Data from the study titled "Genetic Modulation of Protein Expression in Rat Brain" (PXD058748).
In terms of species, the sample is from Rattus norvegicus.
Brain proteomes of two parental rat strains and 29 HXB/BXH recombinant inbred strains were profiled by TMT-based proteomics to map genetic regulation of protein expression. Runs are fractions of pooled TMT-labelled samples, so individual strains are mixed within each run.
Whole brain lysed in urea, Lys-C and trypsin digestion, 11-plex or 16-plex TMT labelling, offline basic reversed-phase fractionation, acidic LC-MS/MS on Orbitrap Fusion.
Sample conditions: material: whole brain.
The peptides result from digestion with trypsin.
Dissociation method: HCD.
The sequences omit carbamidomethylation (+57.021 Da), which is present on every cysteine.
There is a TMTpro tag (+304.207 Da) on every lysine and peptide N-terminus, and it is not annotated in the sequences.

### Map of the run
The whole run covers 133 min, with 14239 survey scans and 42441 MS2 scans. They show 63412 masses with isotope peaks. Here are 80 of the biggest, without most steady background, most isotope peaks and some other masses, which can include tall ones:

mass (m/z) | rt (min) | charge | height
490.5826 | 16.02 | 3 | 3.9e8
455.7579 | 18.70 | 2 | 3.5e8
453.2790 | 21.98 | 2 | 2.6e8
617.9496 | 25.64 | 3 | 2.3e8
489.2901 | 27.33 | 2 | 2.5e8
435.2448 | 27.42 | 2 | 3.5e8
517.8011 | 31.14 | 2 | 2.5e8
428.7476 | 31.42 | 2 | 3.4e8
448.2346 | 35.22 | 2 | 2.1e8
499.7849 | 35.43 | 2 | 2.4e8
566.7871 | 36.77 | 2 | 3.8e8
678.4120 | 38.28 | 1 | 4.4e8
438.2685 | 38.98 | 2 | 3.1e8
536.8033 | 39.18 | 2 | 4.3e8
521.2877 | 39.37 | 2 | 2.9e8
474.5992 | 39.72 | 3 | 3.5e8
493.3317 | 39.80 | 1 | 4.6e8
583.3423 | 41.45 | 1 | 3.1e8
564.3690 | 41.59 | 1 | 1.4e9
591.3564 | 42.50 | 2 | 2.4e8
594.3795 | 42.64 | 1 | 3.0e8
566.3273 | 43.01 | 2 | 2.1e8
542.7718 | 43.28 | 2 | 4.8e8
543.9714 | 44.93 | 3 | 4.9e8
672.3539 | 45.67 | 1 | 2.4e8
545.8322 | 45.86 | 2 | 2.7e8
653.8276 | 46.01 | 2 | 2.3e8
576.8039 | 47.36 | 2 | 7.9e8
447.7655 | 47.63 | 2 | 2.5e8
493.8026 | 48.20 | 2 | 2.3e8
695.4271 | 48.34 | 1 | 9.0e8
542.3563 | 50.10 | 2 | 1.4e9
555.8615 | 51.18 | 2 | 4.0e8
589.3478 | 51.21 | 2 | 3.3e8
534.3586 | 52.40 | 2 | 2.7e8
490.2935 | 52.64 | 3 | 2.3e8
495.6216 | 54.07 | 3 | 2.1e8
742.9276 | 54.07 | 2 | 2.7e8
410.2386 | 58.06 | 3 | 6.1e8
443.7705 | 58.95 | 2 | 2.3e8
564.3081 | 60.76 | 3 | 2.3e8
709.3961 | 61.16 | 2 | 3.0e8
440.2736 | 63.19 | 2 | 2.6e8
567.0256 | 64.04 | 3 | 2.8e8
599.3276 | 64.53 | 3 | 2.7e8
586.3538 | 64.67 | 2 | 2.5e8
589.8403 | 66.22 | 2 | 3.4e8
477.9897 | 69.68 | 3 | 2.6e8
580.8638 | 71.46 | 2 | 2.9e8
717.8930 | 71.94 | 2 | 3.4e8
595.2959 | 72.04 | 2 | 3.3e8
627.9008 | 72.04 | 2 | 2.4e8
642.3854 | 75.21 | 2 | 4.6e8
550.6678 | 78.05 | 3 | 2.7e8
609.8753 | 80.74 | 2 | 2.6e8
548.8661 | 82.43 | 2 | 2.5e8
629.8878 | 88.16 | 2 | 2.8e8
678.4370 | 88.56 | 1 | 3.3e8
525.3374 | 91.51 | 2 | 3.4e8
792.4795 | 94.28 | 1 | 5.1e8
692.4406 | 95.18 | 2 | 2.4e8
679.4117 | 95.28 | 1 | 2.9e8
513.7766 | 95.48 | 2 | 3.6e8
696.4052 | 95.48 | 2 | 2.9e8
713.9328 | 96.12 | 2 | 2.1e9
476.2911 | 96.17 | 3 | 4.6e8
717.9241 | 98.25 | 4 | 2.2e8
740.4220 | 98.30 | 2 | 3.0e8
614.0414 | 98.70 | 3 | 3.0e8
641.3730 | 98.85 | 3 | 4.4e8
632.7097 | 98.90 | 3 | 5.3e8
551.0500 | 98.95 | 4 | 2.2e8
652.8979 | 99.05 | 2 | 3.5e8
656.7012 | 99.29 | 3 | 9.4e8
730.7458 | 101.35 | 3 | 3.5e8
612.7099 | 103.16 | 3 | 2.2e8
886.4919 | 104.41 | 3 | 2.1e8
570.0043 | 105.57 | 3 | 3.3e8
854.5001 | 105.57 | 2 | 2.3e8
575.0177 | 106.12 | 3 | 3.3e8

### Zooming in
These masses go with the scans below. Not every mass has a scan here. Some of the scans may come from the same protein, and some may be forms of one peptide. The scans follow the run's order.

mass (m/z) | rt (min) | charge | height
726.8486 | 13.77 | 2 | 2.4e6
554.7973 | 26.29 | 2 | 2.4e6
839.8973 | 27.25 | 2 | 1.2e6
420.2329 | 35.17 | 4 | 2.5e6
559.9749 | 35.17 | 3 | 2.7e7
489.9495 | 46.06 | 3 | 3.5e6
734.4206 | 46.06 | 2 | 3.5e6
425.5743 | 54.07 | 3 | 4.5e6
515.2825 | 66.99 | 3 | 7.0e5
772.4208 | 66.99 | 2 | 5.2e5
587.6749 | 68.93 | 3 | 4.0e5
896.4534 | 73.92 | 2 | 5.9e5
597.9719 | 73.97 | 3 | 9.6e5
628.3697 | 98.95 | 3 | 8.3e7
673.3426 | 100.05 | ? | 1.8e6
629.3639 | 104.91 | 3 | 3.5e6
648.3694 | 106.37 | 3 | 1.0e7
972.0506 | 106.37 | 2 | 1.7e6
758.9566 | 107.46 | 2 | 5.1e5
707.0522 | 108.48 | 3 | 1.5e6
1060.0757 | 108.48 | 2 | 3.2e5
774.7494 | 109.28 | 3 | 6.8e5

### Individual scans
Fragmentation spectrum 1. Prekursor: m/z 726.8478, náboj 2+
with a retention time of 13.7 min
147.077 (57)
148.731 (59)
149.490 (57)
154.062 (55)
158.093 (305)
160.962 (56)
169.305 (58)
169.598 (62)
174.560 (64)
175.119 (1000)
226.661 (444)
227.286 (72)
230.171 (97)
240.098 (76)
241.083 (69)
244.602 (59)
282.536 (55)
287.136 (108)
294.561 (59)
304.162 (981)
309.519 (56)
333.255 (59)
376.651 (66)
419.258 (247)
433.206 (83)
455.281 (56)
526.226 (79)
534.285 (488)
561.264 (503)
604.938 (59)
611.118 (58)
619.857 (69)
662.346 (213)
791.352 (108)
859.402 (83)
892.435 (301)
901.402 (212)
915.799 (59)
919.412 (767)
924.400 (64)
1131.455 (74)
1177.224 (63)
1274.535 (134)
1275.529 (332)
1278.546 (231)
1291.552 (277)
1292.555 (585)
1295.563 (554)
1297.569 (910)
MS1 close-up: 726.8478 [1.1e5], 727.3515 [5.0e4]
Putative peptide: NDQTEQEER
Reliability: 0.99
Not ruled out: none in contention
Explained peaks:
158.093: y1-NH3
175.119: y1
287.136: y2-NH3
304.162: y2
419.258: b1
433.206: y3
534.285: b2
561.264: y4
662.346: b3
791.352: y6
892.435: b5
901.402: y7-H2O
919.412: y7

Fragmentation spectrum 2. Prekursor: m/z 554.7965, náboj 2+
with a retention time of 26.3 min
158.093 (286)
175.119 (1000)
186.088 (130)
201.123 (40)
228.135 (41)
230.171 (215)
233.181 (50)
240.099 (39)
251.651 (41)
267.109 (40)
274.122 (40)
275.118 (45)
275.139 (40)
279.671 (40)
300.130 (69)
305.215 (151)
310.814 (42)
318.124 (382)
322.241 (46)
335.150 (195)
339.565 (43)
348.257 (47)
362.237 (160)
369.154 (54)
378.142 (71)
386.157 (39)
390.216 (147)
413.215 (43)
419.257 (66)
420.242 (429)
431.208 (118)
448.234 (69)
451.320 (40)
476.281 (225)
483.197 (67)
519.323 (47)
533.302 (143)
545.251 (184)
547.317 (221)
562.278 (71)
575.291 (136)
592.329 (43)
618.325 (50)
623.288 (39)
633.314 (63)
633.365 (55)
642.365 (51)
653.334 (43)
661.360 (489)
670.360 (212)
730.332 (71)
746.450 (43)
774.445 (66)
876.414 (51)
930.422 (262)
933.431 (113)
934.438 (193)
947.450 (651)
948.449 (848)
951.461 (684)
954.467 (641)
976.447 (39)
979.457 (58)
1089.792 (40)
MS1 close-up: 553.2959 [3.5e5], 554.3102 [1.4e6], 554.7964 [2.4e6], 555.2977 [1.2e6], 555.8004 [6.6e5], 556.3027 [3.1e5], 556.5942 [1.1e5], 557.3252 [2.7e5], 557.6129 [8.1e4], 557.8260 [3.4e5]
Putative peptide: GNANLCR
Reliability: 0.99
Not ruled out: none in contention
Explained peaks:
158.093: y1-NH3
175.119: y1
300.130: int(NAN)
305.215: whole tag
318.124: y2-NH3
335.150: y2
362.237: b1
413.215: int(NANL)
431.208: y3-NH3
448.234: y3
476.281: b2
519.323: a3
545.251: y4-NH3
547.317: b3
562.278: y4
633.314: y5
633.365: a4
661.360: b4
730.332: y6-NH3
746.450: a5
774.445: b5

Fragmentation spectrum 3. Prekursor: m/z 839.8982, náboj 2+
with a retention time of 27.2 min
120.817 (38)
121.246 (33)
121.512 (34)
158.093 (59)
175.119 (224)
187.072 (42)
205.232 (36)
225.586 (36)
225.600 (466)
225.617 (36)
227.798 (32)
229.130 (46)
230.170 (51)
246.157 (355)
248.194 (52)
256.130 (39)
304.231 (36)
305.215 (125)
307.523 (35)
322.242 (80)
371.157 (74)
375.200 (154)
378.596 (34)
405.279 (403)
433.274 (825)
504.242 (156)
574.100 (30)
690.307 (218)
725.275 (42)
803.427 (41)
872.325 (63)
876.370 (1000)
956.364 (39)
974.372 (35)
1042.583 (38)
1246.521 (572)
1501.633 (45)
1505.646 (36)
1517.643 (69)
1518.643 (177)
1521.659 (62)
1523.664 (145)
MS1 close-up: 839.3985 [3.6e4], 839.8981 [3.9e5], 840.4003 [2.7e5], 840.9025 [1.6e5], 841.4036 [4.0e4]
Putative peptide: QPGTDGEGEEEAR
Reliability: 0.99
Not ruled out: none in contention
Explained peaks:
158.093: y1-NH3
175.119: y1
187.072: int(GE)
229.130: y2-NH3
246.157: y2
256.130: int(PGT)
305.215: whole tag
371.157: int(PGTD)
375.200: y3
405.279: a1
433.274: b1
504.242: y4
690.307: y6
803.427: b5
876.370: y8
974.372: y9-NH3
1246.521: y12

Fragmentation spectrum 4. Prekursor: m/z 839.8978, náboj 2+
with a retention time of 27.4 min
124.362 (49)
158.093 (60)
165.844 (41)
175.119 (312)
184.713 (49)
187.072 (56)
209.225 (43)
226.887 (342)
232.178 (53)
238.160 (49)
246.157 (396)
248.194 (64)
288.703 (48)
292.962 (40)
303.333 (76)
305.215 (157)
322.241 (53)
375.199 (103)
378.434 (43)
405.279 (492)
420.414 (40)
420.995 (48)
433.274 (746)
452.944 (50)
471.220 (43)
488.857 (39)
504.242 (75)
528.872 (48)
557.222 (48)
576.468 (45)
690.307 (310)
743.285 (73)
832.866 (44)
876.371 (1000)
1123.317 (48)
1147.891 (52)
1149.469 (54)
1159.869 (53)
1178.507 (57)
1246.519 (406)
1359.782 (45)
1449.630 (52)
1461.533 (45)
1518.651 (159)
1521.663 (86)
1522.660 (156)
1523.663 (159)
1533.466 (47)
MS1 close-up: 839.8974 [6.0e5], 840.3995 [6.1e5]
Same precursor as scan 3 and at about the same time. The peaks in common include scan 3's b1, y1, y2, y3, y4, y6, y8 and y12.
Putative peptide: QPGTDGEGEEEAR
Reliability: 0.99
Not ruled out: none in contention
Explained peaks:
158.093: y1-NH3
175.119: y1
187.072: int(GE)
246.157: y2
305.215: whole tag
375.199: y3
405.279: a1
433.274: b1
504.242: y4
557.222: int(PGTDGE)
690.307: y6
876.371: y8
1149.469: y11
1246.519: y12

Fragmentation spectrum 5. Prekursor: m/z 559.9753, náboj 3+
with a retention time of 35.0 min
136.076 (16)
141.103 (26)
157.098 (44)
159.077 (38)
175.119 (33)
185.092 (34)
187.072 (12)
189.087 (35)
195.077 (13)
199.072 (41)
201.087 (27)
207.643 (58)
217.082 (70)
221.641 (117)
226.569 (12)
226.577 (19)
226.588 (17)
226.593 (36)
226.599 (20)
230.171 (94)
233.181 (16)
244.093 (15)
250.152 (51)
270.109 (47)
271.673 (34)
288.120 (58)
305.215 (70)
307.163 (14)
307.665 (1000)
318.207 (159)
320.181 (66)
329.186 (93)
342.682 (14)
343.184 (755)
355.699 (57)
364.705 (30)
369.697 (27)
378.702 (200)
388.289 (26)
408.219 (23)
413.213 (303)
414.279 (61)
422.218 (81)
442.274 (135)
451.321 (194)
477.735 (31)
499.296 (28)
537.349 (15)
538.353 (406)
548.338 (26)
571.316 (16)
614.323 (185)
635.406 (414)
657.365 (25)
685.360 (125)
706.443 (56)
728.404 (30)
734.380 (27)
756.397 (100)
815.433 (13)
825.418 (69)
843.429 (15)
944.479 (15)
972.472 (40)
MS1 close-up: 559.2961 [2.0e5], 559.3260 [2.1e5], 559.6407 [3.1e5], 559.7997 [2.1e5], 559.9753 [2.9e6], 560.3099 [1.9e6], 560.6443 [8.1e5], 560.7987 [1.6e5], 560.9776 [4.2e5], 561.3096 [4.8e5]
Putative peptide: HGDAASEAPSK
Reliability: 0.99
Not ruled out: none in contention
Explained peaks:
157.098: int(PS-CO)
159.077: int(AS)
185.092: int(PS)
187.072: int(DA)
189.087: int(SE-CO)
199.072: int(SE-H2O)
201.087: int(EA)
217.082: int(SE)
221.641: b1^2+
244.093: int(GDA)
250.152: b2^2+
270.109: int(ASE-H2O)
288.120: int(ASE)
305.215: whole tag
307.665: b3^2+
318.207: y3^2+
343.184: b4^2+
369.697: b5-H2O^2+
378.702: b5^2+
413.213: b6-H2O^2+
414.279: a1
422.218: b6^2+
442.274: b1
451.321: y1
477.735: b7-H2O^2+
499.296: b2
538.353: y2
614.323: b3
635.406: y3
657.365: a4
685.360: b4
706.443: y4
728.404: a5
756.397: b5
815.433: a6
825.418: b6-H2O
843.429: b6
944.479: a7
972.472: b7

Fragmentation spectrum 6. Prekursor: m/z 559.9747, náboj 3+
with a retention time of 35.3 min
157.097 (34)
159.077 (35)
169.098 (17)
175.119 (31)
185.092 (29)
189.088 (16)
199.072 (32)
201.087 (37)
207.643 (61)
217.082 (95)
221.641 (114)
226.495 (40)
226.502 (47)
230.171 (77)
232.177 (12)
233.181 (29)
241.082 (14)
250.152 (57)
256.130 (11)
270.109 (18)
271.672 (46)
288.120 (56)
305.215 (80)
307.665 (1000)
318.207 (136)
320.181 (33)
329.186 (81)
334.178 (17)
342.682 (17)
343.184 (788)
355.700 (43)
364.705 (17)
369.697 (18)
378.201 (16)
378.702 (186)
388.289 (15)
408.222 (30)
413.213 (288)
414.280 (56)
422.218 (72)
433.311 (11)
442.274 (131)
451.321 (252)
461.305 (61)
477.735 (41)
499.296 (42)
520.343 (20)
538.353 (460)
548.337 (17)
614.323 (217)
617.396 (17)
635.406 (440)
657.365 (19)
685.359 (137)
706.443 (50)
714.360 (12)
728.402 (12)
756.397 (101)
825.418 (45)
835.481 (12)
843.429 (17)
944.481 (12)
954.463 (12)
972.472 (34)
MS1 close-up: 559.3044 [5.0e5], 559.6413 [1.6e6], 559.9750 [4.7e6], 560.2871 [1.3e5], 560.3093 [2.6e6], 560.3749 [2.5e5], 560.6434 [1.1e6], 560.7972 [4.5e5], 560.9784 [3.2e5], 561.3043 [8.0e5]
Same precursor as scan 5 and at about the same time. Recurring here: that scan's b6, b6^2+, b7, y1, y2, y3, y3^2+ and y4.
Putative peptide: HGDAASEAPSK
Reliability: 0.99
Not ruled out: none in contention
Explained peaks:
157.097: int(PS-CO)
159.077: int(AS)
169.098: int(AP)
185.092: int(PS)
189.088: int(SE-CO)
199.072: int(SE-H2O)
201.087: int(EA)
217.082: int(SE)
221.641: b1^2+
250.152: b2^2+
256.130: int(APS)
270.109: int(ASE-H2O)
288.120: int(ASE)
305.215: whole tag
307.665: b3^2+
318.207: y3^2+
334.178: b4-H2O^2+
343.184: b4^2+
369.697: b5-H2O^2+
378.702: b5^2+
413.213: b6-H2O^2+
414.280: a1
422.218: b6^2+
433.311: y1-H2O
442.274: b1
451.321: y1
477.735: b7-H2O^2+
499.296: b2
520.343: y2-H2O
538.353: y2
614.323: b3
617.396: y3-H2O
635.406: y3
657.365: a4
685.359: b4
706.443: y4
728.402: a5
756.397: b5
825.418: b6-H2O
835.481: y5
843.429: b6
944.481: a7
954.463: b7-H2O
972.472: b7

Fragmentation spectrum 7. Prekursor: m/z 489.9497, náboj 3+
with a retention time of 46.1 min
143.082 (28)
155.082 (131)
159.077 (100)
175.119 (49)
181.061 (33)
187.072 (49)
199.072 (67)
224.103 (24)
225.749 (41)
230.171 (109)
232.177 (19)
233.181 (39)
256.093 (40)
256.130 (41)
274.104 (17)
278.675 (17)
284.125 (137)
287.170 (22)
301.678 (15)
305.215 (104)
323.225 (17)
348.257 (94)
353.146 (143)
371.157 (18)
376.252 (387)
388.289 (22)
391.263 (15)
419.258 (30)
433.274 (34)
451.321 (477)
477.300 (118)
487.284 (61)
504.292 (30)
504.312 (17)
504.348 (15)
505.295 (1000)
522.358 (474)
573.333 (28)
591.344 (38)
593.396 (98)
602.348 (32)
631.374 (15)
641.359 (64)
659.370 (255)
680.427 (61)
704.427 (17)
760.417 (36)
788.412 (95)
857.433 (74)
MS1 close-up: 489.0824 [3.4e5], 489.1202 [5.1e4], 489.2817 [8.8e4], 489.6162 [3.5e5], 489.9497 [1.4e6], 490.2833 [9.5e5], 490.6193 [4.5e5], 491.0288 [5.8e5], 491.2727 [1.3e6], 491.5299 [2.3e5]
Putative peptide: AEPGESAAK
Reliability: 0.99
Not ruled out: none in contention
Explained peaks:
143.082: int(AA)
155.082: int(PG)
159.077: int(SA)
187.072: int(GE)
256.093: int(GES-H2O)
274.104: int(GES)
284.125: int(EPG)
305.215: whole tag
348.257: a1
371.157: int(PGES)
376.252: b1
451.321: y1
477.300: a2
487.284: b2-H2O
504.348: y2-H2O
505.295: b2
522.358: y2
593.396: y3
602.348: b3
631.374: a4
641.359: b4-H2O
659.370: b4
680.427: y4
760.417: a5
788.412: b5
857.433: b6-H2O

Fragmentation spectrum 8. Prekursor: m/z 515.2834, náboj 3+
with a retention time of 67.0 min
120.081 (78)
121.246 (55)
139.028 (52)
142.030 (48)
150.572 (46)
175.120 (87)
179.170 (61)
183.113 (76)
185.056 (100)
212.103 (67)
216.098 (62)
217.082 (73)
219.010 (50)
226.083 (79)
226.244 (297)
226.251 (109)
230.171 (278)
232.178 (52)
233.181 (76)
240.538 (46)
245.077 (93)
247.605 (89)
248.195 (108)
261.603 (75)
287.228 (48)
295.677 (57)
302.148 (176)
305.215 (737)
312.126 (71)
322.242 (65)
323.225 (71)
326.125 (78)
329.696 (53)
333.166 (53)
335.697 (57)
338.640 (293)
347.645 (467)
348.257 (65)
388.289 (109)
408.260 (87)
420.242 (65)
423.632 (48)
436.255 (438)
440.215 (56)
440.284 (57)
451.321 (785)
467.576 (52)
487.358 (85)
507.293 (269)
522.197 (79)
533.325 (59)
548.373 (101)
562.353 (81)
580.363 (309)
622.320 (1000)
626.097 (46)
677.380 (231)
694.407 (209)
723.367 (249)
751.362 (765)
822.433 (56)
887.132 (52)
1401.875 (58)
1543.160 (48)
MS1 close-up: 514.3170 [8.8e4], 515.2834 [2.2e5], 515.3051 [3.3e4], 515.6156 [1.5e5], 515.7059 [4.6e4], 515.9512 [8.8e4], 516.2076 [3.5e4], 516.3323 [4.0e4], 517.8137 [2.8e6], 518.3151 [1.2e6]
Putative peptide: MADEVNEK
Reliability: 0.99
Not ruled out: none in contention
Explained peaks:
217.082: int(DE-CO)
245.077: int(DE)
305.215: whole tag
408.260: a1
436.255: b1
451.321: y1
507.293: b2
562.353: y2-H2O
580.363: y2
622.320: b3
677.380: y3-NH3
694.407: y3
723.367: a4
751.362: b4

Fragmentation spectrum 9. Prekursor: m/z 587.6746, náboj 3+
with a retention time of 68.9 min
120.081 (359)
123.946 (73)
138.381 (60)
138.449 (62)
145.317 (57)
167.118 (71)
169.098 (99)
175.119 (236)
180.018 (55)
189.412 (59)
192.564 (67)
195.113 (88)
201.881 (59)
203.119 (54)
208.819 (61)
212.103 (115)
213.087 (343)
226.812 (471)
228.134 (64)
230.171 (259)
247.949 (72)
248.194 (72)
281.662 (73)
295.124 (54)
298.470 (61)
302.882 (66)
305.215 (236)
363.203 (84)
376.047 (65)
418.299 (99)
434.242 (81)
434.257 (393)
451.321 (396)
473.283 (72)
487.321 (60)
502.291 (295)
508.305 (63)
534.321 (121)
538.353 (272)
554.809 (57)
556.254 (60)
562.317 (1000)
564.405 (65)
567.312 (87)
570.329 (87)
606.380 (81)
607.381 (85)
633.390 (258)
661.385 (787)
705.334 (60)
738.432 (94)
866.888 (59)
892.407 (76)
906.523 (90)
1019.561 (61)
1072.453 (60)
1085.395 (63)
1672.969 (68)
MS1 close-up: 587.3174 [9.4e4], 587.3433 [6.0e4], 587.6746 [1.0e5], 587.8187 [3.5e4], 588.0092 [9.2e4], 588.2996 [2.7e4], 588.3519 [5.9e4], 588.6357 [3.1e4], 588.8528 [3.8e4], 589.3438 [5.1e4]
Putative peptide: EQVPPPAAESK
Reliability: 0.99
Not ruled out: none in contention
Explained peaks:
167.118: int(PP-CO)
169.098: int(PA)
195.113: int(PP)
228.134: int(QV)
305.215: whole tag
363.203: int(PPPA)
434.242: int(PPPAA)
434.257: b1
451.321: y1
502.291: y7^2+
534.321: a2
538.353: y2
562.317: b2
633.390: a3
661.385: b3
738.432: y4
906.523: y6

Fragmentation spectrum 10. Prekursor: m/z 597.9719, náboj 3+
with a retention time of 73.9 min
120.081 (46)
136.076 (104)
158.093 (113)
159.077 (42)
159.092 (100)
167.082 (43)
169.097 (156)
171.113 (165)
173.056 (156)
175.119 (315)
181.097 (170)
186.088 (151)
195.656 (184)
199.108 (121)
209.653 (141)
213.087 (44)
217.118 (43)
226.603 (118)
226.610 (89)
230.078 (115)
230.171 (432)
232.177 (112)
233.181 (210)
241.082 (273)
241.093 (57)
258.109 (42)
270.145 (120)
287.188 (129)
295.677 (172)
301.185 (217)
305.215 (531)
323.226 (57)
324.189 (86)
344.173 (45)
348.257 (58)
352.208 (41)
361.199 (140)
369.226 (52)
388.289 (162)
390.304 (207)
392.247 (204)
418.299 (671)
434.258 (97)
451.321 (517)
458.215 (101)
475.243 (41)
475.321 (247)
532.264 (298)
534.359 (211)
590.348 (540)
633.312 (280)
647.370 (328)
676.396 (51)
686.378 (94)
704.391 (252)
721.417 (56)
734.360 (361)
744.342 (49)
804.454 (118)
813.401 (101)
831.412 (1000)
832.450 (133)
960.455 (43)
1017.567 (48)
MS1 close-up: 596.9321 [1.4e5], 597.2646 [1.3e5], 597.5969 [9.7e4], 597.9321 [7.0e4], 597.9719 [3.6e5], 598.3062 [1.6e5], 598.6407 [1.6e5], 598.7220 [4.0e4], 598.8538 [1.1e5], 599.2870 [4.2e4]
Putative peptide: IGDGGQEPTTGNWR
Reliability: 0.99
Not ruled out: none in contention
Explained peaks:
158.093: y1-NH3
159.077: int(TG)
159.092: W immonium
171.113: int(PT-CO)
173.056: int(GD)
175.119: y1
181.097: int(PT-H2O)
186.088: int(GQ)
199.108: int(PT)
230.078: int(GDG)
258.109: int(QE)
305.215: whole tag
344.173: y2-NH3
361.199: y2
390.304: a1
418.299: b1
458.215: y3-NH3
475.243: y3
475.321: b2
532.264: y4
590.348: b3
633.312: y5
647.370: b4
676.396: a5
686.378: b5-H2O
704.391: b5
734.360: y6
804.454: a6
813.401: y7-H2O
831.412: y7
832.450: b6
960.455: y8

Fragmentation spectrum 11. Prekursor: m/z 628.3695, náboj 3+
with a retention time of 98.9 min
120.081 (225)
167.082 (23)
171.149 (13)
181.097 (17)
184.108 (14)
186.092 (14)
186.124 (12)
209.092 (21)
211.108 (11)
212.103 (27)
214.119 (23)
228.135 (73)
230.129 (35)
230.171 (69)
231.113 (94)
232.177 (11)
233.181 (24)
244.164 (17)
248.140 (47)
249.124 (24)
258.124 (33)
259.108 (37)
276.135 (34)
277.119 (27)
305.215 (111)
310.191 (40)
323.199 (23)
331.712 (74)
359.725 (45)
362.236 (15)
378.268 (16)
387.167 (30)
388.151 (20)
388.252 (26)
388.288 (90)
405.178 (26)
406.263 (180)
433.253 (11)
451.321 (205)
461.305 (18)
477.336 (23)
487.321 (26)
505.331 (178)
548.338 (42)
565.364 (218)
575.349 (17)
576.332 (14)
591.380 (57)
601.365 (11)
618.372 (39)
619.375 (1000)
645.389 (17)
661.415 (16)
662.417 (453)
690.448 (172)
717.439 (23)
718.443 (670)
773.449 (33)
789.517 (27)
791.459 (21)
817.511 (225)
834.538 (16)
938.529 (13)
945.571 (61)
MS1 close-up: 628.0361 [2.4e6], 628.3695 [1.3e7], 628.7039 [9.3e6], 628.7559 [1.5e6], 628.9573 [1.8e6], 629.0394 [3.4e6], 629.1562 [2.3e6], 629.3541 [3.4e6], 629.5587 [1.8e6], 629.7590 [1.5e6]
Putative peptide: TVNVVQFEPNK
Reliability: 0.99
Not ruled out: none in contention
Explained peaks:
120.081: F immonium
184.108: int(PN-CO)
186.124: int(VN-CO)
212.103: int(PN)
214.119: int(VN)
228.135: int(VQ)
248.140: int(QF-CO)
249.124: int(FE-CO)
259.108: int(FE-H2O)
276.135: int(QF)
277.119: int(FE)
305.215: whole tag
323.199: y3-NH3^2+
331.712: y3^2+
378.268: a1
387.167: int(QFE-H2O)
405.178: int(QFE)
406.263: b1
451.321: y1
477.336: a2
487.321: b2-H2O
505.331: b2
548.338: y2-NH3
565.364: y2
591.380: a3
601.365: b3-H2O
619.375: b3
645.389: y3-NH3
662.417: y3
690.448: a4
718.443: b4
773.449: y4-H2O
789.517: a5
791.459: y4
817.511: b5
938.529: y5
945.571: b6

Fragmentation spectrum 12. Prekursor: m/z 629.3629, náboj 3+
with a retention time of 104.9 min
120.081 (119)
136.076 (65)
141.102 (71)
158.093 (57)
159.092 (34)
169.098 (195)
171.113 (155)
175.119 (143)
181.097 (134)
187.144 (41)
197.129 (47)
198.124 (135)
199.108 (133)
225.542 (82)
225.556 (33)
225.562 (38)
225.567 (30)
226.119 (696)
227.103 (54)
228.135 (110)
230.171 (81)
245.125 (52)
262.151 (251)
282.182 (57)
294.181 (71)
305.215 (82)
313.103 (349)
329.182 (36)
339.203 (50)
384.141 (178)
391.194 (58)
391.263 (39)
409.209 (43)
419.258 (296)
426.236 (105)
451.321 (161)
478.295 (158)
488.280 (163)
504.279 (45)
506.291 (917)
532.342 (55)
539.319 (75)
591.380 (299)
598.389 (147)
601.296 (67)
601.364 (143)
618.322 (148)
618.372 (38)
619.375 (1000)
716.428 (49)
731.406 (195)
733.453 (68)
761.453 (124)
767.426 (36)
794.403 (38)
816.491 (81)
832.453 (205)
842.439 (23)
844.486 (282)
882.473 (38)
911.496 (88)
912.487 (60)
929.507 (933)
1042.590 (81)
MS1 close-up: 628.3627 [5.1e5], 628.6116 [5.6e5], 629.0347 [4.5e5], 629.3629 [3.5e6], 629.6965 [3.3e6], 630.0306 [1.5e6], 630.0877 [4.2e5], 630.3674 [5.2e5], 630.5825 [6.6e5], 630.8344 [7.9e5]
Putative peptide: NSLPQIPTLNLESR
Reliability: 0.99
Not ruled out: none in contention
Explained peaks:
158.093: y1-NH3
171.113: int(PT-CO)
175.119: y1
181.097: int(PT-H2O)
198.124: int(PQ-CO)
199.108: int(PT)
226.119: int(PQ)
228.135: int(LN)
245.125: y2-NH3
262.151: y2
305.215: whole tag
329.182: int(TLN)
339.203: int(LPQ)
391.194: y3
391.263: a1
419.258: b1
426.236: int(SLPQ)
478.295: a2
488.280: b2-H2O
504.279: y4
506.291: b2
539.319: int(PTLNL)
591.380: a3
601.296: y5-NH3
601.364: b3-H2O
618.322: y5
619.375: b3
716.428: b4
731.406: y6
816.491: a5
832.453: y7
844.486: b5
911.496: y8-H2O
912.487: y8-NH3
929.507: y8
1042.590: y9

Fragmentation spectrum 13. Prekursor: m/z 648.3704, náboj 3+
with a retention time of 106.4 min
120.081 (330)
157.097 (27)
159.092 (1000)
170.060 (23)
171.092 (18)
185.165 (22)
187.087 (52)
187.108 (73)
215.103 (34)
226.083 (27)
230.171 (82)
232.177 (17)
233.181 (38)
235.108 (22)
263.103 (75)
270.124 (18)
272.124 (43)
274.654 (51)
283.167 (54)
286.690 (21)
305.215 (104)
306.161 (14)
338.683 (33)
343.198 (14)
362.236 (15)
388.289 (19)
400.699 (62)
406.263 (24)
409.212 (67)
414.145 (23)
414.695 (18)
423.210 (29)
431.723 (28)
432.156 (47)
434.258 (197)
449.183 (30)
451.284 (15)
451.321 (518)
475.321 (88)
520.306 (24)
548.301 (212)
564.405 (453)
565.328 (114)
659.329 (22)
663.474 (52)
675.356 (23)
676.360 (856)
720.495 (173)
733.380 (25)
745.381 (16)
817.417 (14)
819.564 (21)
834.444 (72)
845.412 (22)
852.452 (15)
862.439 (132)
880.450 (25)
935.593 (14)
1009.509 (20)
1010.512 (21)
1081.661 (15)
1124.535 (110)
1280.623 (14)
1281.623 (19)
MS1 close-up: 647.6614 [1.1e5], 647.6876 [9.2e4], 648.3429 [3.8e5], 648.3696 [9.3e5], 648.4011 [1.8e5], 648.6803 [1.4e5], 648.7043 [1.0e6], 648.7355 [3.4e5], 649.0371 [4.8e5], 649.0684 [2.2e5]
Putative peptide: ENQWFDVGVIK
Reliability: 0.99
Not ruled out: none in contention
Explained peaks:
120.081: F immonium
157.097: int(VG)
159.092: W immonium
187.108: int(DV-CO)
215.103: int(DV)
235.108: int(FD-CO)
263.103: int(FD)
272.124: int(DVG)
305.215: whole tag
406.263: a1
434.258: b1
449.183: int(WFD)
451.321: y1
520.306: a2
548.301: b2
564.405: y2
659.329: b3-NH3
663.474: y3
676.360: b3
720.495: y4
819.564: y5
834.444: a4
845.412: b4-NH3
862.439: b4
1009.509: b5
1010.512: b5 isotope
1081.661: y7
1124.535: b6
1280.623: b8
1281.623: b8 isotope

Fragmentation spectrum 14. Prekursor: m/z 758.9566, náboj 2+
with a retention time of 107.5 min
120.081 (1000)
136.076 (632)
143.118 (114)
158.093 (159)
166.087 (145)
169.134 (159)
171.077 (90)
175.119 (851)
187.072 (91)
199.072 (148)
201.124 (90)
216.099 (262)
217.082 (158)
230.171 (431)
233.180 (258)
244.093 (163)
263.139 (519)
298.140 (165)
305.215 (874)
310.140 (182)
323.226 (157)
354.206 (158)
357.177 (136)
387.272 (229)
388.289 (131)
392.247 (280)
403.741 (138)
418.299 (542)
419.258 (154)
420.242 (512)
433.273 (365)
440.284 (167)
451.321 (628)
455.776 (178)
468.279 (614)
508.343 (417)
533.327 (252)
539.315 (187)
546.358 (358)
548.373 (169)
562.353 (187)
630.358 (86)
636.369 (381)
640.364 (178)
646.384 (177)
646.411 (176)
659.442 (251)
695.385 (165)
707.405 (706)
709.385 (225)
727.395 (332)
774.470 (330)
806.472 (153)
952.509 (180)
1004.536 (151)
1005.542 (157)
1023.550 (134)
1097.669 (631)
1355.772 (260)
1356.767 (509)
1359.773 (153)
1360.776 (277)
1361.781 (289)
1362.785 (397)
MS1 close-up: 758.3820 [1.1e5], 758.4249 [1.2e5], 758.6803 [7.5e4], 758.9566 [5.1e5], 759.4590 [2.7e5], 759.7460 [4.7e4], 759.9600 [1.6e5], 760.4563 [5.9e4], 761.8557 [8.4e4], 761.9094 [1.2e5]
Putative peptide: DLLQLGGELVR
Reliability: 0.99
Not ruled out: none in contention
Explained peaks:
158.093: y1-NH3
175.119: y1
305.215: whole tag
387.272: y3
392.247: a1
420.242: b1
533.327: b2
630.358: y6
646.411: b3
774.470: b4
1097.669: y10

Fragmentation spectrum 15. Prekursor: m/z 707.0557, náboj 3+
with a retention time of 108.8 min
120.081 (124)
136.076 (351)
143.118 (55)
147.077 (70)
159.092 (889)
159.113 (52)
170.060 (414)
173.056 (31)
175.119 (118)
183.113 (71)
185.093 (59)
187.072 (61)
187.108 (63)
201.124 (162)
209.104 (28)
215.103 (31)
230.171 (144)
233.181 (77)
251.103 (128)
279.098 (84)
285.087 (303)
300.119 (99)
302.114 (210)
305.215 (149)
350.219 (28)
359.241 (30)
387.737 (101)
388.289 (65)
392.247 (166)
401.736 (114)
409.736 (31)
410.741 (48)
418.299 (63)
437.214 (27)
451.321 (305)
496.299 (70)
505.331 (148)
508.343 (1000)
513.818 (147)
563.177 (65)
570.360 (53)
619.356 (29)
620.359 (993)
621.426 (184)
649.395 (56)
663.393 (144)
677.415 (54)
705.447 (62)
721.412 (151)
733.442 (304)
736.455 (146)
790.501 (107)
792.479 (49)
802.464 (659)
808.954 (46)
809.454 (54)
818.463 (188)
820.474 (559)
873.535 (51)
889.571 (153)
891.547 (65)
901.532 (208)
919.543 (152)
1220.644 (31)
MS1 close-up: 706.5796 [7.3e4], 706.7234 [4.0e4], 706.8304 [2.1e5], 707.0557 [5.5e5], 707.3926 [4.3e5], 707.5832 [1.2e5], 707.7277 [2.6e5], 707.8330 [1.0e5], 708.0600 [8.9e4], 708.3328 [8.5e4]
Putative peptide: SLDISVWDYDIGK
Reliability: 0.99
Not ruled out: none in contention
Explained peaks:
136.076: Y immonium
159.092: W immonium
159.113: int(SV-CO)
183.113: int(IS-H2O)
187.108: int(SV)
201.124: int(IS)
251.103: int(DY-CO)
279.098: int(DY)
302.114: int(WD)
305.215: whole tag
392.247: b1
451.321: y1
505.331: b2
508.343: y2
620.359: b3
621.426: y3
705.447: a4
733.442: b4
736.455: y4
792.479: a5
802.464: b5-H2O
820.474: b5
891.547: a6
901.532: b6-H2O
919.543: b6
1220.644: b8

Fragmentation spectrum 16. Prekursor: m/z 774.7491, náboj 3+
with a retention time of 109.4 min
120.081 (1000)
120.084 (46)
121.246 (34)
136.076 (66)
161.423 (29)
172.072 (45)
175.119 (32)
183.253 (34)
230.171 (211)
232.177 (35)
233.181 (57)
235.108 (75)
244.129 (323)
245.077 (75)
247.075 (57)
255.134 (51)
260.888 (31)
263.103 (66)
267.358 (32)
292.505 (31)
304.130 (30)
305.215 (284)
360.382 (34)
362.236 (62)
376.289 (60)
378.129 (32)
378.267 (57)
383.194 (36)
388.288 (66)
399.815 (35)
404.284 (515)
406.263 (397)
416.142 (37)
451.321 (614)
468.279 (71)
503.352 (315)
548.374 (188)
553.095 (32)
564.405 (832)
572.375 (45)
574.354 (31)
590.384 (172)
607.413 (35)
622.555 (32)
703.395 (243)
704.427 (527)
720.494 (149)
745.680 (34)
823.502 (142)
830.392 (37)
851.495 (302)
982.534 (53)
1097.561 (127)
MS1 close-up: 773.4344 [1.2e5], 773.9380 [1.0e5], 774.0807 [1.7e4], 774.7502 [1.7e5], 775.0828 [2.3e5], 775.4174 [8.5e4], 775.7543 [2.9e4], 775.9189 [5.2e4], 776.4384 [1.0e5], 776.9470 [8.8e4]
Putative peptide: VVSNFMDFDENGVLK
Reliability: 0.99
Not ruled out: none in contention
Explained peaks:
120.081: F immonium
172.072: int(NG)
235.108: int(DF-CO)
245.077: int(DE)
247.075: int(MD)
263.103: int(DF)
305.215: whole tag
376.289: a1
378.129: int(DFD)
404.284: b1
416.142: int(DENG)
451.321: y1
503.352: b2
564.405: y2
572.375: b3-H2O
590.384: b3
704.427: b4
720.494: y4
823.502: a5
851.495: b5
982.534: b6
1097.561: b7

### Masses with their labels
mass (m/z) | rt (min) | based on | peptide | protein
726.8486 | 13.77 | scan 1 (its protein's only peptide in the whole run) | NDQTEQEER | Phactr3 (rests on one peptide)
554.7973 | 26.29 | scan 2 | GNANLCR | Ankfy1
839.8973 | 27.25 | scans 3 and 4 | QPGTDGEGEEEAR | Ankfy1
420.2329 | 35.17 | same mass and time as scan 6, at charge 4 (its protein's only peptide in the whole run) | HGDAASEAPSK | Chga (rests on one peptide)
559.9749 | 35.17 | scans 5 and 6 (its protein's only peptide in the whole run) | HGDAASEAPSK | Chga (rests on one peptide)
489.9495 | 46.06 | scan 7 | AEPGESAAK | Fbxo7
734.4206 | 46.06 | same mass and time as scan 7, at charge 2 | AEPGESAAK | Fbxo7
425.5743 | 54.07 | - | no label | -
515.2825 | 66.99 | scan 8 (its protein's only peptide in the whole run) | MADEVNEK | Cav1 (rests on one peptide)
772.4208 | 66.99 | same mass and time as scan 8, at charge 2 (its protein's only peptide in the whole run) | MADEVNEK | Cav1 (rests on one peptide)
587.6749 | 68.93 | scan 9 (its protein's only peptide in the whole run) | EQVPPPAAESK | Tmem214 (rests on one peptide)
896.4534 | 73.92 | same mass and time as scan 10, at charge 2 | IGDGGQEPTTGNWR | Dnm1l
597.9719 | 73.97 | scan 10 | IGDGGQEPTTGNWR | Dnm1l
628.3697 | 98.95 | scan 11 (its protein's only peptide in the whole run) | TVNVVQFEPNK | Gars1 (rests on one peptide)
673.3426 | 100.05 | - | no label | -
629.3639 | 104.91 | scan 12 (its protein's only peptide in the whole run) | NSLPQIPTLNLESR | Ptk2b (rests on one peptide)
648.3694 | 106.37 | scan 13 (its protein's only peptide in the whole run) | ENQWFDVGVIK | Hcfc1 (rests on one peptide)
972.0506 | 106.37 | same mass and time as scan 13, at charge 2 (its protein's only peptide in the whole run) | ENQWFDVGVIK | Hcfc1 (rests on one peptide)
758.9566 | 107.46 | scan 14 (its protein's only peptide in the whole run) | DLLQLGGELVR | Crocc (rests on one peptide)
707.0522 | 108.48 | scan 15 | SLDISVWDYDIGK | Rph3a
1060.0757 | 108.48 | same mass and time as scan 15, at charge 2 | SLDISVWDYDIGK | Rph3a
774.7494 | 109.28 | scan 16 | VVSNFMDFDENGVLK | Nt5c3a

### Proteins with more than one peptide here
- Scans 2, 3 and 4: 2 peptides of Rabankyrin-5 (Ankfy1, D4A1J6). These scans cover residues 756-768 and 1055-1061 of its 1169 residues.